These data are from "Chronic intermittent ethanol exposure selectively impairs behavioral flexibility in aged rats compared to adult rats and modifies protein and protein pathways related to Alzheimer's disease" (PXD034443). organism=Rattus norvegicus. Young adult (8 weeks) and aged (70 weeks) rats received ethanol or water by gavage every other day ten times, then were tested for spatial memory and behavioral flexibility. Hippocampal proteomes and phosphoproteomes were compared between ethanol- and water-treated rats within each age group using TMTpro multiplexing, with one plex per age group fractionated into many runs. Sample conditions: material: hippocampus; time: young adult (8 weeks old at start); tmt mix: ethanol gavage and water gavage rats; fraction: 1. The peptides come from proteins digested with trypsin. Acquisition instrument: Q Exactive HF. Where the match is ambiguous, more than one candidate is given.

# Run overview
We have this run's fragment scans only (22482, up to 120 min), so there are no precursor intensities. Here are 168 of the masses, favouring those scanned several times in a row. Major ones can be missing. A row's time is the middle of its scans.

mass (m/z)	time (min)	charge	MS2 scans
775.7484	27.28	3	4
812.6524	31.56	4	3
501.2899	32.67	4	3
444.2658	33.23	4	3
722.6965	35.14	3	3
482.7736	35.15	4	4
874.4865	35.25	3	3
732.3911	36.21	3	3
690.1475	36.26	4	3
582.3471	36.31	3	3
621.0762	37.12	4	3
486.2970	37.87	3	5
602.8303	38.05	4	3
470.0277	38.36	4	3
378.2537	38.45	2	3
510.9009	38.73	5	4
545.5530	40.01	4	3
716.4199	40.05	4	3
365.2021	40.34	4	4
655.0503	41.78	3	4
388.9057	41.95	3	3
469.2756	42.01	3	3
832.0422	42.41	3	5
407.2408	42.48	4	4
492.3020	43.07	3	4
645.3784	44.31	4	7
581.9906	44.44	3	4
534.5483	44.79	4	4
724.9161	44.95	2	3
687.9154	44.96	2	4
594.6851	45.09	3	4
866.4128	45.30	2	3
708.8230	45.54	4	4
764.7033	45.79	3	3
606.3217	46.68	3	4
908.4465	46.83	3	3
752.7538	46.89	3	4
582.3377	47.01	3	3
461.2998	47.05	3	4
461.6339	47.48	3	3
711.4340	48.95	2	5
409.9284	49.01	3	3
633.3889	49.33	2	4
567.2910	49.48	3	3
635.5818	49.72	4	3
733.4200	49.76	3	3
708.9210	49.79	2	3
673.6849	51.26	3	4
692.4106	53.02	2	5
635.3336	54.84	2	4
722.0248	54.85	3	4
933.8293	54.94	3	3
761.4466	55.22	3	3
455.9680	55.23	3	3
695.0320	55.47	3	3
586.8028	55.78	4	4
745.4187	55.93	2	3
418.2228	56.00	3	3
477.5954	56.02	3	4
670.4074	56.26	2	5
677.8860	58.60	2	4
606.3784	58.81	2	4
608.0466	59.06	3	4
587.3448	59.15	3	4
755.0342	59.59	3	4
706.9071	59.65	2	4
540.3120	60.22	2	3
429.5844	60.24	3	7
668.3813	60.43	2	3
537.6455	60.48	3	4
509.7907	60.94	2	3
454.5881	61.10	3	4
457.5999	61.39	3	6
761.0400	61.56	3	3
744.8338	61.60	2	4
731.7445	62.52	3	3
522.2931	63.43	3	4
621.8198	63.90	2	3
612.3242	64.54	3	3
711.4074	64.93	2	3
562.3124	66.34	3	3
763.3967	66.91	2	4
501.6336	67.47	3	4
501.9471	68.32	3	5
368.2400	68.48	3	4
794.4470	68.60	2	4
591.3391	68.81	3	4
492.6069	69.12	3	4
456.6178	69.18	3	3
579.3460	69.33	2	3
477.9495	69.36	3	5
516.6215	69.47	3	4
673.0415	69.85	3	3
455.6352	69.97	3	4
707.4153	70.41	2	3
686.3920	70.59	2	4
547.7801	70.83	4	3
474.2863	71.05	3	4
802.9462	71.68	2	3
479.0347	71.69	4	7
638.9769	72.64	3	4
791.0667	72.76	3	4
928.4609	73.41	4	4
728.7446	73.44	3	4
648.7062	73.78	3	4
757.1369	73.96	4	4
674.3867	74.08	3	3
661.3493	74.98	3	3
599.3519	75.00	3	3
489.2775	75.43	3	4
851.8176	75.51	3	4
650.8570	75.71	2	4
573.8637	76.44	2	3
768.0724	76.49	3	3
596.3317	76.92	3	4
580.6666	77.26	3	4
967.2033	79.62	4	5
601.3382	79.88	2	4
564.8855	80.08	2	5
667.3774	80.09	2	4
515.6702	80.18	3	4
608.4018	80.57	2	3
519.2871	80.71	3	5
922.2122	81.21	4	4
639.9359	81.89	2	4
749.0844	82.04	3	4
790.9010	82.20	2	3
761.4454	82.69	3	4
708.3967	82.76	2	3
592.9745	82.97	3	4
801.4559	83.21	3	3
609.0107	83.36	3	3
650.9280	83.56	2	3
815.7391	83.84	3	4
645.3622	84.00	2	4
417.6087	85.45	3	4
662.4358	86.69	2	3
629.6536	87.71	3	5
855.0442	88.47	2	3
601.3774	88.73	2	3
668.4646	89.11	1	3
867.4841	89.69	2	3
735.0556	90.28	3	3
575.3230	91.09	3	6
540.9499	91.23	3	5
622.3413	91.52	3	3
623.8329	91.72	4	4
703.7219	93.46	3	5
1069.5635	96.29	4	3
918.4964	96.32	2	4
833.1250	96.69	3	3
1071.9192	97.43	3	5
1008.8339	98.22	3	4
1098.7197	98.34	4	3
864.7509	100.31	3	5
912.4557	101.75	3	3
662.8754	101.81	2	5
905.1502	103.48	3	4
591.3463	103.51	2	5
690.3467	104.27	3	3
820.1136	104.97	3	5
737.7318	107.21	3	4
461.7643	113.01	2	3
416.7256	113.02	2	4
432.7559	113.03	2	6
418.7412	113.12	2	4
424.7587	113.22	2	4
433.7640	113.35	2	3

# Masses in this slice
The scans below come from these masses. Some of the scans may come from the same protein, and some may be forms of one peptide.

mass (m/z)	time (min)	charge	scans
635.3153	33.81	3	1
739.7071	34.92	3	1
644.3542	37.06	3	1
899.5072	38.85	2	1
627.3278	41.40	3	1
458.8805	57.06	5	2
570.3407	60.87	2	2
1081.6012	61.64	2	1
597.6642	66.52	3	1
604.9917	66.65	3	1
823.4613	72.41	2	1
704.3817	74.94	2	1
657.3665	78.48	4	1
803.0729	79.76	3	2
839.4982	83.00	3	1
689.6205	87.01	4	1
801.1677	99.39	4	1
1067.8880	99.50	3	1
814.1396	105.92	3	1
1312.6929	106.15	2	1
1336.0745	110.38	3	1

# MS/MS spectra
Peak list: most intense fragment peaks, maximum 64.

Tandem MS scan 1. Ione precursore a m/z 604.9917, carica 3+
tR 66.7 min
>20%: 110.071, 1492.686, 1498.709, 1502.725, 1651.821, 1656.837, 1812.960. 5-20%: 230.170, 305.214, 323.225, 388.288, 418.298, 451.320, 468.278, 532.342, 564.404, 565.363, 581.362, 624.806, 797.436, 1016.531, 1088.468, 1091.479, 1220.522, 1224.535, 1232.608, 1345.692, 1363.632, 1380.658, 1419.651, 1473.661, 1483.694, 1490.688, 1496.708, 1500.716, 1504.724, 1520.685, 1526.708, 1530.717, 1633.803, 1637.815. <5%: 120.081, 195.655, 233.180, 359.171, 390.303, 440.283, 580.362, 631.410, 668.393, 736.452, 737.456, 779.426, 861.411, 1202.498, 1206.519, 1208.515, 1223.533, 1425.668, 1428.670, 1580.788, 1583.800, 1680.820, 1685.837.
Possible identities:
#1 (tmtpro)-YLSEVASGDNK(tmtpro) with a sodium ion in place of a proton (+21.982 Da) (unlocalised) (prob. 40%)
Protein: 14-3-3 protein beta/alpha (Ywhab, P35213), if the peptide is right
Ion assignments: 451.320 y1, 565.363 y2, 1016.531 y7, 1232.608 y9, 1345.692 y10, 468.278 b1, 581.362 b2, 668.393 b3, 797.436 b4, 779.426 b4-H2O, 440.283 a1, 1812.960 parent, 305.214 intact tag

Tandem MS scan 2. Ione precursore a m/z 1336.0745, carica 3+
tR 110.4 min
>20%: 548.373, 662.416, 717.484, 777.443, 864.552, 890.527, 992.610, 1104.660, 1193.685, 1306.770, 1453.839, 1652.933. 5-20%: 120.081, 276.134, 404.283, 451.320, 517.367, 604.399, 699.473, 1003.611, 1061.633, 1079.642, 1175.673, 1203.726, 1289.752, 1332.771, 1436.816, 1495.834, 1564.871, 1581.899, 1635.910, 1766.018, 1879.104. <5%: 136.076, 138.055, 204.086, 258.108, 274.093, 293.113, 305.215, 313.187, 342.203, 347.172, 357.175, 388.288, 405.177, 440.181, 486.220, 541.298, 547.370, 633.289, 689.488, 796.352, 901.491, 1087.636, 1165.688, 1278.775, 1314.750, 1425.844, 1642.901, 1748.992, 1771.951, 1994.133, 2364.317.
Possible identities:
#1 (tmtpro)-VISIFQSNLFQALIDIQEFYEVTLLDNPK(tmtpro) (prob. 99%)
Protein: Disks large homolog 1 (Dlg1, Q62696)
Ion assignments: 451.320 y1, 548.373 y2, 662.416 y3, 777.443 y4, 890.527 y5, 1003.611 y6, 1104.660 y7, 1203.726 y8, 1332.771 y9, 1495.834 y10, 1642.901 y11, 1771.951 y12, 404.283 b1, 517.367 b2, 604.399 b3, 717.484 b4, 864.552 b5, 992.610 b6, 1079.642 b7, 1193.685 b8, 1306.770 b9, 1453.839 b10, 1581.899 b11, 1652.933 b12, 1766.018 b13, 1879.104 b14, 1994.133 b15, 2364.317 b18, 1087.636 y7-NH3, 1314.750 y9-H2O, 699.473 b4-H2O, 1061.633 b7-H2O, 1175.673 b8-H2O, 1289.752 b9-NH3, 1436.816 b10-NH3, 1564.871 b11-NH3, 1635.910 b12-NH3, 1748.992 b13-NH3, 689.488 a4, 1165.688 a8, 1278.775 a9, 1425.844 a10, 258.108 int QE, 276.134 int FQ, 293.113 int YE, 313.187 int QAL, 342.203 int LID, 347.172 int FQA, 357.175 int DIQ, 405.177 int QEF, 440.181 int EFY, 486.220 int DIQE, 120.081 F immonium, 136.076 Y immonium, 305.215 intact tag

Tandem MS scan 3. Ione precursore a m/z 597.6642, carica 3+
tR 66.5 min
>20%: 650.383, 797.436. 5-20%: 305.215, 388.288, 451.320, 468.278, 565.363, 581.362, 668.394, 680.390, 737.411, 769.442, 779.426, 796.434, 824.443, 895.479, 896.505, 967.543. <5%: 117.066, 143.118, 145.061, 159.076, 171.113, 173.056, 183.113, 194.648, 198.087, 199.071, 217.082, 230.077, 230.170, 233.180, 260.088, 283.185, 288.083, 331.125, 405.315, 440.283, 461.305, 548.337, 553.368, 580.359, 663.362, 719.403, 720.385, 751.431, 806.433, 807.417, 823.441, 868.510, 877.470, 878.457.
Possible identities:
#1 (tmtpro)-YLSEVASGDNK(tmtpro) (prob. 99%)
Protein: 14-3-3 protein beta/alpha (Ywhab, P35213)
Ion assignments: 451.320 y1, 565.363 y2, 283.185 y2^2, 680.390 y3, 737.411 y4, 824.443 y5, 895.479 y6, 468.278 b1, 581.362 b2, 668.394 b3, 797.436 b4, 896.505 b5, 967.543 b6, 548.337 y2-NH3, 663.362 y3-NH3, 719.403 y4-H2O, 720.385 y4-NH3, 806.433 y5-H2O, 807.417 y5-NH3, 877.470 y6-H2O, 878.457 y6-NH3, 650.383 b3-H2O, 779.426 b4-H2O, 440.283 a1, 553.368 a2, 769.442 a4, 868.510 a5, 117.066 int SG-CO, 143.118 int VA-CO, 145.061 int SG, 159.076 int AS, 171.113 int VA, 173.056 int GD, 199.071 int SE-H2O, 217.082 int SE, 230.077 int DN, 260.088 int SGD, 331.125 int ASGD, 305.215 intact tag

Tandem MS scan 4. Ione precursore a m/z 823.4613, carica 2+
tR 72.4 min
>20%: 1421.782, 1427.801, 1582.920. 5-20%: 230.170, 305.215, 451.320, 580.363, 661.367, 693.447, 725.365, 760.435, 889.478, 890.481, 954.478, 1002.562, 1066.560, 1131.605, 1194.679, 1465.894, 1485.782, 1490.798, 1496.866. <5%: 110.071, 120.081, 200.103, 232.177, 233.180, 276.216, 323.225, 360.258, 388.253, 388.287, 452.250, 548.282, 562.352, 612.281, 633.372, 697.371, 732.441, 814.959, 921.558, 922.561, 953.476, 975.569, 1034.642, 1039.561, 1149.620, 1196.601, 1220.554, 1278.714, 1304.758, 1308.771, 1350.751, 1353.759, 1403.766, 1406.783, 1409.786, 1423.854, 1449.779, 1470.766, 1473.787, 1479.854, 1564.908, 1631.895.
Possible identities:
#1 (tmtpro)-M(ox)C(cam)LVEIEK(tmtpro) (prob. 99%)
Protein: NADH-ubiquinone oxidoreductase 75 kDa subunit, mitochondrial (Ndufs1, Q66HF1)
Ion assignments: 451.320 y1, 580.363 y2, 693.447 y3, 921.558 y5, 1034.642 y6, 1194.679 y7, 452.250 b1, 612.281 b2, 725.365 b3, 953.476 b5, 1066.560 b6, 562.352 y2-H2O, 548.282 b2-CH4SO, 661.367 b3-CH4SO, 760.435 b4-CH4SO, 889.478 b5-CH4SO, 1002.562 b6-CH4SO, 1131.605 b7-CH4SO, 697.371 a3, 305.215 intact tag

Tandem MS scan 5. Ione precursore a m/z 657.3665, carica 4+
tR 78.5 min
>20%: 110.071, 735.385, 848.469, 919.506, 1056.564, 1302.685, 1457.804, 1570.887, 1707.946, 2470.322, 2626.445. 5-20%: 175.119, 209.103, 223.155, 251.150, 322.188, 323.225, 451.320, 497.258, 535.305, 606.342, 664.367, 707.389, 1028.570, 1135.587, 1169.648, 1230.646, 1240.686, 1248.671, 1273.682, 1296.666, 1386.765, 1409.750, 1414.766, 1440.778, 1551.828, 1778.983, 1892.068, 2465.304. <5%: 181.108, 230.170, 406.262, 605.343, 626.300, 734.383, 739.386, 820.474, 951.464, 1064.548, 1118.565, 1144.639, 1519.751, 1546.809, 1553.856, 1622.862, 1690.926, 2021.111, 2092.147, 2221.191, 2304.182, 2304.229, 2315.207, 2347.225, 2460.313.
Possible identities: unknown

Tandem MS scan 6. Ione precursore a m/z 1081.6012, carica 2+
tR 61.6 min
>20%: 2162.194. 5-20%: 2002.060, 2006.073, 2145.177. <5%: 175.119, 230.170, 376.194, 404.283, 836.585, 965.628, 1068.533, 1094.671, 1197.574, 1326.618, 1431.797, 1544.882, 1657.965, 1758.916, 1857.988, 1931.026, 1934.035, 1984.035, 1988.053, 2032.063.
Possible identities:
#1 (tmtpro)-VK(tmtpro)EESSYLLESNR (prob. 99%)
Protein: Protein RUFY3 (Rufy3, Q5FVJ0)
Ion assignments: 175.119 y1, 376.194 y3, 1068.533 y9, 1197.574 y10, 1326.618 y11, 1758.916 y12, 404.283 b1, 836.585 b2, 965.628 b3, 1094.671 b4, 1431.797 b7, 1544.882 b8, 1657.965 b9, 2162.194 parent

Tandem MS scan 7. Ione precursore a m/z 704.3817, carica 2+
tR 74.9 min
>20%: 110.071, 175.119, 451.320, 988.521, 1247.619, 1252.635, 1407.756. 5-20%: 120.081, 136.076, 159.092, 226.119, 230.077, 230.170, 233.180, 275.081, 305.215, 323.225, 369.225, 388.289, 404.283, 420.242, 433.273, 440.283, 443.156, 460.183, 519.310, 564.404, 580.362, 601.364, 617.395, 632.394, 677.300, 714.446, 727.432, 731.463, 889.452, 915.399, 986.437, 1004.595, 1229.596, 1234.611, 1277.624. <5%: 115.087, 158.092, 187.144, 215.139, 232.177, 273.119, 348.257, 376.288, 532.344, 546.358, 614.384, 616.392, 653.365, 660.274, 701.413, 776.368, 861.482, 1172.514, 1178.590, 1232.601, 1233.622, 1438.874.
Possible identities:
#1 (tmtpro)-DVLVWSNDR (prob. 99%)
Protein: PTPRF interacting protein alpha 2 (Ppfia2, A0A8I6AM56)
Ion assignments: 175.119 y1, 677.300 y5, 776.368 y6, 889.452 y7, 988.521 y8, 420.242 b1, 519.310 b2, 632.394 b3, 731.463 b4, 158.092 y1-NH3, 273.119 y2-NH3, 660.274 y5-NH3, 614.384 b3-H2O, 1407.756 parent, 159.092 W immonium, 305.215 intact tag

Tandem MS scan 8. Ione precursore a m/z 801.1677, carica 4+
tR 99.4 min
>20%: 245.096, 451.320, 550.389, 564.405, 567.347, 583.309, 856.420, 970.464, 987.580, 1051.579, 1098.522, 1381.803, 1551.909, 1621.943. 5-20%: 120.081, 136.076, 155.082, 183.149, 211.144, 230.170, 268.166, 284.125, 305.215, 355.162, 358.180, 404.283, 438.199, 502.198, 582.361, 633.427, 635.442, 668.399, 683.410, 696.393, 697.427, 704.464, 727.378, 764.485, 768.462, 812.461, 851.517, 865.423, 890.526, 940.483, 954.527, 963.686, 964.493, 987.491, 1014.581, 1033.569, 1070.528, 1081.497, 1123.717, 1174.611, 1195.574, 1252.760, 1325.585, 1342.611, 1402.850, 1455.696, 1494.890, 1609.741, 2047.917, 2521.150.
Possible identities:
#1 (tmtpro)-VYC(cam)ENQPM(ox)LPIGLSDIPGEAM(ox)VK(tmtpro) (prob. 99%)
Protein: Casein kinase II subunit beta (Csnk2b, P67874)
Ion assignments: 451.320 y1, 550.389 y2, 697.427 y3, 768.462 y4, 954.527 y6, 1051.579 y7, 404.283 b1, 567.347 b2, 727.378 b3, 856.420 b4, 970.464 b5, 1098.522 b6, 1195.574 b7, 1342.611 b8, 1455.696 b9, 633.427 y3-CH4SO, 704.464 y4-CH4SO, 890.526 y6-CH4SO, 987.580 y7-CH4SO, 1033.569 y7-H2O, 1081.497 b6-NH3, 1325.585 b8-NH3, 1070.528 a6, 155.082 int PG, 183.149 int LP-CO, 211.144 int LP, 245.096 int PM(ox), 268.166 int PIG, 284.125 int PGE, 355.162 int PGEA, 358.180 int PM(ox)L, 502.198 int PGEAM(ox), 583.309 int PIGLSD, 136.076 Y immonium, 305.215 intact tag

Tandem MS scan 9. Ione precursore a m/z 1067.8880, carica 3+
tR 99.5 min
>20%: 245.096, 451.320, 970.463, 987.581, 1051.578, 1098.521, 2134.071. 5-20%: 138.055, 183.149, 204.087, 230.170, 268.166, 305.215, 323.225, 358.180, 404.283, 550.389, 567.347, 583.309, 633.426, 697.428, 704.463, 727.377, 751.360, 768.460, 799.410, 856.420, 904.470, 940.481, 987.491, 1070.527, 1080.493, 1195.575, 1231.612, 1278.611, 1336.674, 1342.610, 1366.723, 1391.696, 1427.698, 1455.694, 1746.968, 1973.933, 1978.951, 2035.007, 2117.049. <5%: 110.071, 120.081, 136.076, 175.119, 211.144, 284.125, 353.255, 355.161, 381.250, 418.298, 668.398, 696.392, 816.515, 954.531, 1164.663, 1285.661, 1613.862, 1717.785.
Same neutral mass as scan 8, at another charge and at about the same time. Shared peaks include that scan's b8, b9, y1, y2, y3, y4, y6 and y7.
Possible identities:
#1 (tmtpro)-VYC(cam)ENQPM(ox)LPIGLSDIPGEAM(ox)VK(tmtpro) (prob. 99%)
Protein: Casein kinase II subunit beta (Csnk2b, P67874)
Ion assignments: 451.320 y1, 550.389 y2, 697.428 y3, 768.460 y4, 954.531 y6, 1051.578 y7, 1164.663 y8, 1366.723 y10, 1746.968 y14, 404.283 b1, 567.347 b2, 727.377 b3, 856.420 b4, 970.463 b5, 1098.521 b6, 1195.575 b7, 1342.610 b8, 1455.694 b9, 633.426 y3-CH4SO, 704.463 y4-CH4SO, 987.581 y7-CH4SO, 1278.611 b8-CH4SO, 1391.696 b9-CH4SO, 2134.071 b16-NH3, 1070.527 a6, 1427.698 a9, 183.149 int LP-CO, 211.144 int LP, 245.096 int PM(ox), 268.166 int PIG, 284.125 int PGE, 355.161 int PGEA, 358.180 int PM(ox)L, 381.250 int LPIG, 583.309 int PIGLSD, 136.076 Y immonium, 305.215 intact tag

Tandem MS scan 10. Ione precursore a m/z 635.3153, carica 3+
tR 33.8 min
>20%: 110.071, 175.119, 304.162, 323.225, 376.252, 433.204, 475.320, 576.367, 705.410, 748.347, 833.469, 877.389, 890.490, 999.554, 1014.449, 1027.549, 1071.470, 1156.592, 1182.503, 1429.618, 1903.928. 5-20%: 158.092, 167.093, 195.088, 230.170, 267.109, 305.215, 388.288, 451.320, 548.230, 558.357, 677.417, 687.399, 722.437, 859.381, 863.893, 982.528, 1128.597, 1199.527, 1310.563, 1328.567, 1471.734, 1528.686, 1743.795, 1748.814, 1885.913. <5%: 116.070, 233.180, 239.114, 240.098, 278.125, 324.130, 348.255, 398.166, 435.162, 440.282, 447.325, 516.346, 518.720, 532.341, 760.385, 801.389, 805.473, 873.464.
Possible identities:
#1 (tmtpro)-AVTEQGHELSN(deam)EER (prob. 99%)
Protein: 14-3-3 protein beta/alpha (Ywhab, P35213)
Ion assignments: 175.119 y1, 304.162 y2, 433.204 y3, 548.230 y4, 748.347 y6, 877.389 y7, 1014.449 y8, 1071.470 y9, 1199.527 y10, 1328.567 y11, 1429.618 y12, 1528.686 y13, 376.252 b1, 475.320 b2, 576.367 b3, 705.410 b4, 833.469 b5, 890.490 b6, 1027.549 b7, 1156.592 b8, 1471.734 b11, 158.092 y1-NH3, 859.381 y7-H2O, 1182.503 y10-NH3, 1310.563 y11-H2O, 558.357 b3-H2O, 687.399 b4-H2O, 873.464 b6-NH3, 348.255 a1, 447.325 a2, 677.417 a4, 805.473 a5, 999.554 a7, 1128.597 a8, 1903.928 parent, 167.093 int GH-CO, 195.088 int GH, 239.114 int HE-CO, 267.109 int HE, 324.130 int GHE, 110.071 H immonium, 305.215 intact tag

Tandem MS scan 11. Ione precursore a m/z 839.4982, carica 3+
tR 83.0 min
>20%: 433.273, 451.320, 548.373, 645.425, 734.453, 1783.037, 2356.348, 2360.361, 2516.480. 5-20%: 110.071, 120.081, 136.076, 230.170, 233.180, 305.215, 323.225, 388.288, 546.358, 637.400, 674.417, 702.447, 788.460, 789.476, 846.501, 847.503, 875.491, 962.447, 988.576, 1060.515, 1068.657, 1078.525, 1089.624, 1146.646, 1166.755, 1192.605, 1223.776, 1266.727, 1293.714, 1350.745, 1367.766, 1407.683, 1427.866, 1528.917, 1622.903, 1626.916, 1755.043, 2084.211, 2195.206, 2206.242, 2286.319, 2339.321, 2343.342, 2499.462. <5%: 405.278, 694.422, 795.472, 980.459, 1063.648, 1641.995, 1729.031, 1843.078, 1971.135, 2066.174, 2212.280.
Possible identities:
#1 (tmtpro)-QLQNSLTGFGK(tmtpro)PWK(tmtpro) (prob. 99%)
Protein: threonine--tRNA ligase (Tars3, A0A8I6AAW1)
Ion assignments: 451.320 y1, 637.400 y2, 734.453 y3, 1166.755 y4, 1223.776 y5, 1427.866 y7, 1528.917 y8, 1641.995 y9, 1729.031 y10, 1843.078 y11, 1971.135 y12, 2084.211 y13, 433.273 b1, 546.358 b2, 674.417 b3, 788.460 b4, 875.491 b5, 988.576 b6, 1089.624 b7, 1146.646 b8, 1293.714 b9, 1350.745 b10, 1783.037 b11, 2066.174 b13, 405.278 a1, 1755.043 a11, 2516.480 parent, 694.422 int GFGK(tmtpro), 120.081 F immonium, 305.215 intact tag

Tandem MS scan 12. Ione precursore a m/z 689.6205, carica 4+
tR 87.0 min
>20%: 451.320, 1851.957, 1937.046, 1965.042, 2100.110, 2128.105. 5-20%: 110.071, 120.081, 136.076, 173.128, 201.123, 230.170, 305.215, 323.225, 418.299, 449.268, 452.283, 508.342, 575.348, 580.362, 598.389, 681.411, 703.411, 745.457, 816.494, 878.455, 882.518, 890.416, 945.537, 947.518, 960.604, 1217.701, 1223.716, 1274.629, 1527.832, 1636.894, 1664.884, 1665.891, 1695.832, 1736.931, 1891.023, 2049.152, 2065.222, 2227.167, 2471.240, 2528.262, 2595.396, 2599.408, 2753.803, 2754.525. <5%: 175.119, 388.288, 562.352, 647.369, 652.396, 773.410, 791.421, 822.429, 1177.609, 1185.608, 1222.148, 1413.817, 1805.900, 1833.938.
Possible identities:
#1 (tmtpro)-GSPTGSSPNNASELSLASLTEK(tmtpro) (prob. 90%)
Protein: Sperm antigen with calponin homology and coiled-coil domains 1 (Specc1, A0A0G2K5D7)
Ion assignments: 451.320 y1, 580.362 y2, 681.411 y3, 1965.042 y16, 449.268 b2, 647.369 b4, 791.421 b6, 878.455 b7, 1274.629 b11, 562.352 y2-H2O, 773.410 b6-H2O, 305.215 intact tag

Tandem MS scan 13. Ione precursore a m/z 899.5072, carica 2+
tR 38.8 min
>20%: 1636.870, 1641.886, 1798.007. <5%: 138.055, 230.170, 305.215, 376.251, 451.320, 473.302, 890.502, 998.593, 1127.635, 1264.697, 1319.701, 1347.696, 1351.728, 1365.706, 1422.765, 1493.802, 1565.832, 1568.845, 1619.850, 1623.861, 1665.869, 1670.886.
Possible identities:
#1 (tmtpro)-AASHEQAAAALK(tmtpro), carrying a sodium ion in place of a proton (+21.982 Da) at an undetermined site (prob. 40%)
Protein: Disks large homolog 1 (Dlg1, Q62696), if the peptide is right
Ion assignments: 451.320 y1, 1127.635 y8, 1264.697 y9, 1351.728 y10, 1422.765 y11, 376.251 b1, 1347.696 b11, 1319.701 a11, 890.502 parent-H2O^2, 1798.007 parent, 305.215 intact tag

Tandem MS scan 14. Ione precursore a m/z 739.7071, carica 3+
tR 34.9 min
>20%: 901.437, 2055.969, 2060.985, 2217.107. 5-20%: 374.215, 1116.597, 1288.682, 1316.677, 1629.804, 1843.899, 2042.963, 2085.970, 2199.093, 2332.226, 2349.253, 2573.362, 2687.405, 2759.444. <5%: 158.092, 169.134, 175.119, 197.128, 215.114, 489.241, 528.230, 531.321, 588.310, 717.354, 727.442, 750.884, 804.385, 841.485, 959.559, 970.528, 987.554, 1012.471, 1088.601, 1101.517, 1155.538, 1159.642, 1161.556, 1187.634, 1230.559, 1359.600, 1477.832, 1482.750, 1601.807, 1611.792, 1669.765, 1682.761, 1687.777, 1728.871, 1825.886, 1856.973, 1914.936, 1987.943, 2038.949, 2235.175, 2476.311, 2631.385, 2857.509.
Possible identities:
#1 (tmtpro)-SRPVNEEAEPSEVDAAGR (prob. 99%)
Protein: Sperm antigen with calponin homology and coiled-coil domains 1 (Specc1, A0A0G2K5D7)
Ion assignments: 175.119 y1, 374.215 y4, 489.241 y5, 588.310 y6, 717.354 y7, 804.385 y8, 901.437 y9, 1101.517 y11, 1230.559 y12, 1359.600 y13, 1669.765 y16, 987.554 b6, 1116.597 b7, 1187.634 b8, 1316.677 b9, 750.884 b11^2, 1629.804 b12, 1728.871 b13, 1843.899 b14, 1914.936 b15, 158.092 y1-NH3, 215.114 y2-NH3, 1012.471 y10-H2O, 531.321 b2-NH3, 727.442 b4-NH3, 841.485 b5-NH3, 970.528 b6-NH3, 1482.750 b11-H2O, 1611.792 b12-H2O, 959.559 a6, 1088.601 a7, 1159.642 a8, 1288.682 a9, 1601.807 a12, 2217.107 parent, 528.230 int PSEVD

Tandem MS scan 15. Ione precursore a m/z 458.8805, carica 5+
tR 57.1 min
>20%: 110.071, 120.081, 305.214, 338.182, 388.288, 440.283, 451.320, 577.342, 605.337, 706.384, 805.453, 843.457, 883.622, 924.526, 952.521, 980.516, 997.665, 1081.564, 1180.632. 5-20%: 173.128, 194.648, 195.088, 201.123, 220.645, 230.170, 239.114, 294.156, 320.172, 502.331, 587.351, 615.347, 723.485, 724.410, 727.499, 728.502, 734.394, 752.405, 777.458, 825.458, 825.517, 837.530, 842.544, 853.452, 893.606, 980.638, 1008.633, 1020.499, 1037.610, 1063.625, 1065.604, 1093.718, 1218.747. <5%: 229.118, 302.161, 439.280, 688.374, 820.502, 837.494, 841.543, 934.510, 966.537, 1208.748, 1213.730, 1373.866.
Possible identities:
#1 (tmtpro)-VTHYFIDLNK(tmtpro)K(tmtpro) (prob. 99%)
Protein: Phytanoyl-CoA hydroxylase-interacting protein (Phyhip, Q568Z9)
Ion assignments: 451.320 y1, 883.622 y2, 997.665 y3, 805.453 b4, 952.521 b5, 1065.604 b6, 1180.632 b7, 980.638 y3-NH3, 1093.718 y4-NH3, 1208.748 y5-NH3, 934.510 b5-H2O, 777.458 a4, 924.526 a5, 1037.610 a6, 110.071 H immonium, 120.081 F immonium, 305.214 intact tag

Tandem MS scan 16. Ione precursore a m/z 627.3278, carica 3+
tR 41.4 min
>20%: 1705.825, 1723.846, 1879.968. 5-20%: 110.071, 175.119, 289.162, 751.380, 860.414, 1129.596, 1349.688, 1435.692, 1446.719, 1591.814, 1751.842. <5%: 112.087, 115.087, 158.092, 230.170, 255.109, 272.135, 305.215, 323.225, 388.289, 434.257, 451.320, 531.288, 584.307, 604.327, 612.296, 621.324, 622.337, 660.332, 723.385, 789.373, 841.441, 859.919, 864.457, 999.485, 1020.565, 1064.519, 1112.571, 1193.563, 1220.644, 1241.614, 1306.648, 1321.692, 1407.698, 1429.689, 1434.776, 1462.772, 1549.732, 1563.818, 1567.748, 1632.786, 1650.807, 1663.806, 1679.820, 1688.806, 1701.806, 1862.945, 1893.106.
Possible identities:
#1 (tmtpro)-ESTELRAEEIENR (prob. 99%)
Protein: PTPRF interacting protein alpha 2 (Ppfia2, A0A8I6AM56)
Ion assignments: 175.119 y1, 289.162 y2, 531.288 y4, 660.332 y5, 789.373 y6, 860.414 y7, 1129.596 y9, 1446.719 y12, 434.257 b1, 622.337 b3, 751.380 b4, 864.457 b5, 1020.565 b6, 1220.644 b8, 1349.688 b9, 1462.772 b10, 1591.814 b11, 158.092 y1-NH3, 272.135 y2-NH3, 999.485 y8-NH3, 1112.571 y9-NH3, 1241.614 y10-NH3, 1429.689 y12-NH3, 604.327 b3-H2O, 723.385 a4, 1321.692 a9, 1434.776 a10, 1563.818 a11, 621.324 parent-H2O^3, 1879.968 parent, 112.087 R-NH3 immonium, 305.215 intact tag

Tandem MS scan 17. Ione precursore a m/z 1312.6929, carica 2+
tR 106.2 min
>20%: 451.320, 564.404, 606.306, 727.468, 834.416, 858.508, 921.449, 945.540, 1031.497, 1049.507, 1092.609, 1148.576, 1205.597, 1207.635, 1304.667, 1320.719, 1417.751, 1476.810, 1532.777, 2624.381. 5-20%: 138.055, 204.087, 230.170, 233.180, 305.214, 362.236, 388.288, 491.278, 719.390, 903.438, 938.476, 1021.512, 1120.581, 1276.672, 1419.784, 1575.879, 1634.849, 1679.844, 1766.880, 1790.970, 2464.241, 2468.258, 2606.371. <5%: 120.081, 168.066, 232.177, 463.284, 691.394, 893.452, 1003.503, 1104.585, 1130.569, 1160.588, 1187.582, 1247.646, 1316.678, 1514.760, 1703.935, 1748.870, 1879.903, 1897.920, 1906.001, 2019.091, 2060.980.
Possible identities:
#1 (tmtpro)-GEDLDSQVGVIDFSMYLK(tmtpro) (prob. 99%)
Protein: Protein RUFY3 (Rufy3, Q5FVJ0)
Ion assignments: 451.320 y1, 564.404 y2, 727.468 y3, 858.508 y4, 945.540 y5, 1092.609 y6, 1207.635 y7, 1320.719 y8, 1419.784 y9, 1476.810 y10, 1575.879 y11, 1703.935 y12, 1790.970 y13, 1906.001 y14, 2019.091 y15, 362.236 b1, 491.278 b2, 606.306 b3, 719.390 b4, 834.416 b5, 921.449 b6, 1049.507 b7, 1148.576 b8, 1205.597 b9, 1304.667 b10, 1417.751 b11, 1532.777 b12, 1679.844 b13, 1766.880 b14, 1897.920 b15, 2060.980 b16, 903.438 b6-H2O, 1031.497 b7-H2O, 1130.569 b8-H2O, 1187.582 b9-H2O, 1514.760 b12-H2O, 1748.870 b14-H2O, 1879.903 b15-H2O, 463.284 a2, 691.394 a4, 893.452 a6, 1021.512 a7, 1120.581 a8, 1276.672 a10, 2624.381 parent, 120.081 F immonium, 305.214 intact tag

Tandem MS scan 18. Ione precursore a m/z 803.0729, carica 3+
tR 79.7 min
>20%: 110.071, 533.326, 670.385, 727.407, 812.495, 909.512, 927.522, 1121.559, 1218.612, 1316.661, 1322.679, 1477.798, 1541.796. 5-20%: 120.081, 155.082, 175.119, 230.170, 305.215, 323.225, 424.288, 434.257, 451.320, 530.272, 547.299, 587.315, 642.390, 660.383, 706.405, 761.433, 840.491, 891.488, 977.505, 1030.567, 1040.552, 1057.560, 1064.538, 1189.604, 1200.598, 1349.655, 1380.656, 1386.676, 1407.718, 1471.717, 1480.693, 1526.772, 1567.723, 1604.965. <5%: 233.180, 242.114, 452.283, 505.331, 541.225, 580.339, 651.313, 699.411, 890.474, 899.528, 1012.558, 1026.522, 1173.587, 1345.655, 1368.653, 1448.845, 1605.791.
Possible identities:
#1 (tmtpro)-EVHGISMMPGSSETLPAGFR (prob. 99%)
Protein: PTPRF interacting protein alpha 2 (Ppfia2, A0A8I6AM56)
Ion assignments: 175.119 y1, 547.299 y5, 660.383 y6, 761.433 y7, 890.474 y8, 977.505 y9, 1064.538 y10, 1121.559 y11, 1218.612 y12, 1349.655 y13, 1480.693 y14, 1567.723 y15, 434.257 b1, 533.326 b2, 670.385 b3, 727.407 b4, 840.491 b5, 927.522 b6, 1189.604 b8, 530.272 y5-NH3, 1200.598 y12-H2O, 909.512 b6-H2O, 1040.552 b7-H2O, 505.331 a2, 642.390 a3, 699.411 a4, 812.495 a5, 899.528 a6, 155.082 int PG, 242.114 int PGS, 110.071 H immonium, 120.081 F immonium, 305.215 intact tag

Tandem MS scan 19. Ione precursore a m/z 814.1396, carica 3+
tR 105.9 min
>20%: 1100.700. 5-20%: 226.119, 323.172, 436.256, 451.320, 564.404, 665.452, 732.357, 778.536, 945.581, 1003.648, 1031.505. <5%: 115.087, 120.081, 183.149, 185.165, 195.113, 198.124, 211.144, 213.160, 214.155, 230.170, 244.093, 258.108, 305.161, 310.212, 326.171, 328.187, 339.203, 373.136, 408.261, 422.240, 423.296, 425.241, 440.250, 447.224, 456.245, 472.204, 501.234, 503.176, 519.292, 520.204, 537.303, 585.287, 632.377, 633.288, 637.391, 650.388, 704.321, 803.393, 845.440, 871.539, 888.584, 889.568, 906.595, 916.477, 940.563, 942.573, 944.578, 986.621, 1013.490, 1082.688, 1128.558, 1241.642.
Possible identities:
#1 LVDQEFLADPLVPPQLTIK(tmtpro) (prob. 99%)
Protein: NADH-ubiquinone oxidoreductase 75 kDa subunit, mitochondrial (Ndufs1, Q66HF1)
Ion assignments: 451.320 y1, 564.404 y2, 665.452 y3, 778.536 y4, 906.595 y5, 1003.648 y6, 1100.700 y7, 213.160 b2, 328.187 b3, 456.245 b4, 585.287 b5, 732.357 b6, 845.440 b7, 916.477 b8, 1031.505 b9, 1128.558 b10, 1241.642 b11, 888.584 y5-H2O, 889.568 y5-NH3, 986.621 y6-NH3, 1082.688 y7-H2O, 1013.490 b9-H2O, 185.165 a2, 183.149 int PL-CO, 195.113 int PP, 198.124 int PQ-CO, 211.144 int PL, 226.119 int PQ, 244.093 int DQ, 258.108 int QE, 310.212 int PLV, 323.172 int PPQ, 326.171 int DPL, 339.203 int PQL, 373.136 int DQE, 422.240 int VPPQ, 425.241 int DPLV, 436.256 int PPQL, 440.250 int PQLT, 447.224 int FLAD, 472.204 int VDQE, 520.204 int DQEF, 537.303 int PPQLT, 632.377 int PLVPPQ, 650.388 int PPQLTI, 120.081 F immonium

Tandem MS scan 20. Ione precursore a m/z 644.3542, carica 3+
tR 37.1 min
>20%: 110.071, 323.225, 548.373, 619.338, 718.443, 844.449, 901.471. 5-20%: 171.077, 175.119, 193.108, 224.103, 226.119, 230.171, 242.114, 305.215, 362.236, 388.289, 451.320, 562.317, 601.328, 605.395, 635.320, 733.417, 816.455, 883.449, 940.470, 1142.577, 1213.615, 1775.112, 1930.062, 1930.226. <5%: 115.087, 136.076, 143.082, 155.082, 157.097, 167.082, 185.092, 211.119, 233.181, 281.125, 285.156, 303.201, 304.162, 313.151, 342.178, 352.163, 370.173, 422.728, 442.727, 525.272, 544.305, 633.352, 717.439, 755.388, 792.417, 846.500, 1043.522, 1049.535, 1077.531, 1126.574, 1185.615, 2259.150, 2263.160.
Possible identities:
#1 (tmtpro)-GP(ox)SGPQGPSGAP(ox)GPK(tmtpro) (prob. 75%)
Protein: Collagen alpha-1(I) chain (Col1a1, P02454), if the peptide is right
Ion assignments: 451.320 y1, 548.373 y2, 605.395 y3, 303.201 y3^2, 718.443 y4, 846.500 y6, 544.305 y9^2, 362.236 b1, 562.317 b3, 619.338 b4, 844.449 b6, 901.471 b7, 1142.577 b10, 1213.615 b11, 601.328 b4-H2O, 816.455 a6, 1185.615 a11, 143.082 int P(ox)G-CO, 155.082 int GP, 157.097 int PS-CO, 167.082 int PS-H2O, 171.077 int P(ox)G, 185.092 int PS, 224.103 int SGP-H2O, 226.119 int PQ, 242.114 int SGP, 313.151 int PSGA, 370.173 int SGPQ, 305.215 intact tag

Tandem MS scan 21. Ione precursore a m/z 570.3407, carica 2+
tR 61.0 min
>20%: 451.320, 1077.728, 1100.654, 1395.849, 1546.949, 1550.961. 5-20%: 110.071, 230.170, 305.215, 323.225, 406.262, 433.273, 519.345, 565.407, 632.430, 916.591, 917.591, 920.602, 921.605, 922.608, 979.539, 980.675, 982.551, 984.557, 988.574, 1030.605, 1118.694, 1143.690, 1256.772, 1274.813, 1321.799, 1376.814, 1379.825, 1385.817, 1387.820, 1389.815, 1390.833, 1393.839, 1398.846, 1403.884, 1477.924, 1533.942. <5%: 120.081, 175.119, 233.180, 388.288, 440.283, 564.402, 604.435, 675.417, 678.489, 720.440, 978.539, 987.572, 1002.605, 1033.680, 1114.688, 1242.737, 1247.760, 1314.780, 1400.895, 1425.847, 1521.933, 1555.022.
Possible identities: unknown

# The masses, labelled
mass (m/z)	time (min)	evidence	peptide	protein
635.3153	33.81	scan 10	(tmtpro)-AVTEQGHELSN(deam)EER	Ywhab
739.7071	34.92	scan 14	(tmtpro)-SRPVNEEAEPSEVDAAGR	Specc1
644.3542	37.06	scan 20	(tmtpro)-GP(ox)SGPQGPSGAP(ox)GPK(tmtpro) (uncertain)	Col1a1, if the peptide is right
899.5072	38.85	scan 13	(tmtpro)-AASHEQAAAALK(tmtpro) + a sodium ion in place of a proton (+21.982 Da) (site open) (only a guess)	Dlg1, if the peptide is right
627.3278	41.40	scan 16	(tmtpro)-ESTELRAEEIENR	Ppfia2
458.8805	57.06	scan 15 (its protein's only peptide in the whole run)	(tmtpro)-VTHYFIDLNK(tmtpro)K(tmtpro)	Phyhip (rests on one peptide)
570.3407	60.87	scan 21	unassigned	-
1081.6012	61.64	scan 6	(tmtpro)-VK(tmtpro)EESSYLLESNR	Rufy3
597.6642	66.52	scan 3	(tmtpro)-YLSEVASGDNK(tmtpro)	Ywhab
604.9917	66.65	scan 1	(tmtpro)-YLSEVASGDNK(tmtpro) with a sodium ion in place of a proton (+21.982 Da); the site is not settled (only a guess)	Ywhab, if the peptide is right
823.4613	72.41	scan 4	(tmtpro)-M(ox)C(cam)LVEIEK(tmtpro)	Ndufs1
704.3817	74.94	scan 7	(tmtpro)-DVLVWSNDR	Ppfia2
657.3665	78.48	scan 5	unassigned	-
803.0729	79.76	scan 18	(tmtpro)-EVHGISMMPGSSETLPAGFR	Ppfia2
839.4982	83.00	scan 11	(tmtpro)-QLQNSLTGFGK(tmtpro)PWK(tmtpro)	Tars3
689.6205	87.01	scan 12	(tmtpro)-GSPTGSSPNNASELSLASLTEK(tmtpro)	Specc1
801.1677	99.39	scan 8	(tmtpro)-VYC(cam)ENQPM(ox)LPIGLSDIPGEAM(ox)VK(tmtpro)	Csnk2b
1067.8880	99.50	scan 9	(tmtpro)-VYC(cam)ENQPM(ox)LPIGLSDIPGEAM(ox)VK(tmtpro)	Csnk2b
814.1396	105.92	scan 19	LVDQEFLADPLVPPQLTIK(tmtpro)	Ndufs1
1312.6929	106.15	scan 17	(tmtpro)-GEDLDSQVGVIDFSMYLK(tmtpro)	Rufy3
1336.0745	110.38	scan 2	(tmtpro)-VISIFQSNLFQALIDIQEFYEVTLLDNPK(tmtpro)	Dlg1

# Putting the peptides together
- Scans 3 and 10: 2 peptides of 14-3-3 protein beta/alpha (Ywhab, P35213). These scans cover residues 30-43 and 130-140 of its 246 residues. Scan 1 may belong here too.
- Scans 4 and 19: 2 peptides of NADH-ubiquinone oxidoreductase 75 kDa subunit, mitochondrial (Ndufs1, Q66HF1). These scans cover residues 77-84 and 674-692 of its 727 residues.
- Scans 6 and 17: 2 peptides of Protein RUFY3 (Rufy3, Q5FVJ0). These scans cover residues 226-243 and 316-328 of its 469 residues.
- Scans 7, 16 and 18: 3 peptides of PTPRF interacting protein alpha 2 (Ppfia2, A0A8I6AM56). These scans cover residues 676-688, 1108-1116 and 1209-1228 of its 1261 residues.
- Scans 12 and 14: 2 peptides of Sperm antigen with calponin homology and coiled-coil domains 1 (Specc1, A0A0G2K5D7). These scans cover residues 354-375 and 774-791 of its 1058 residues.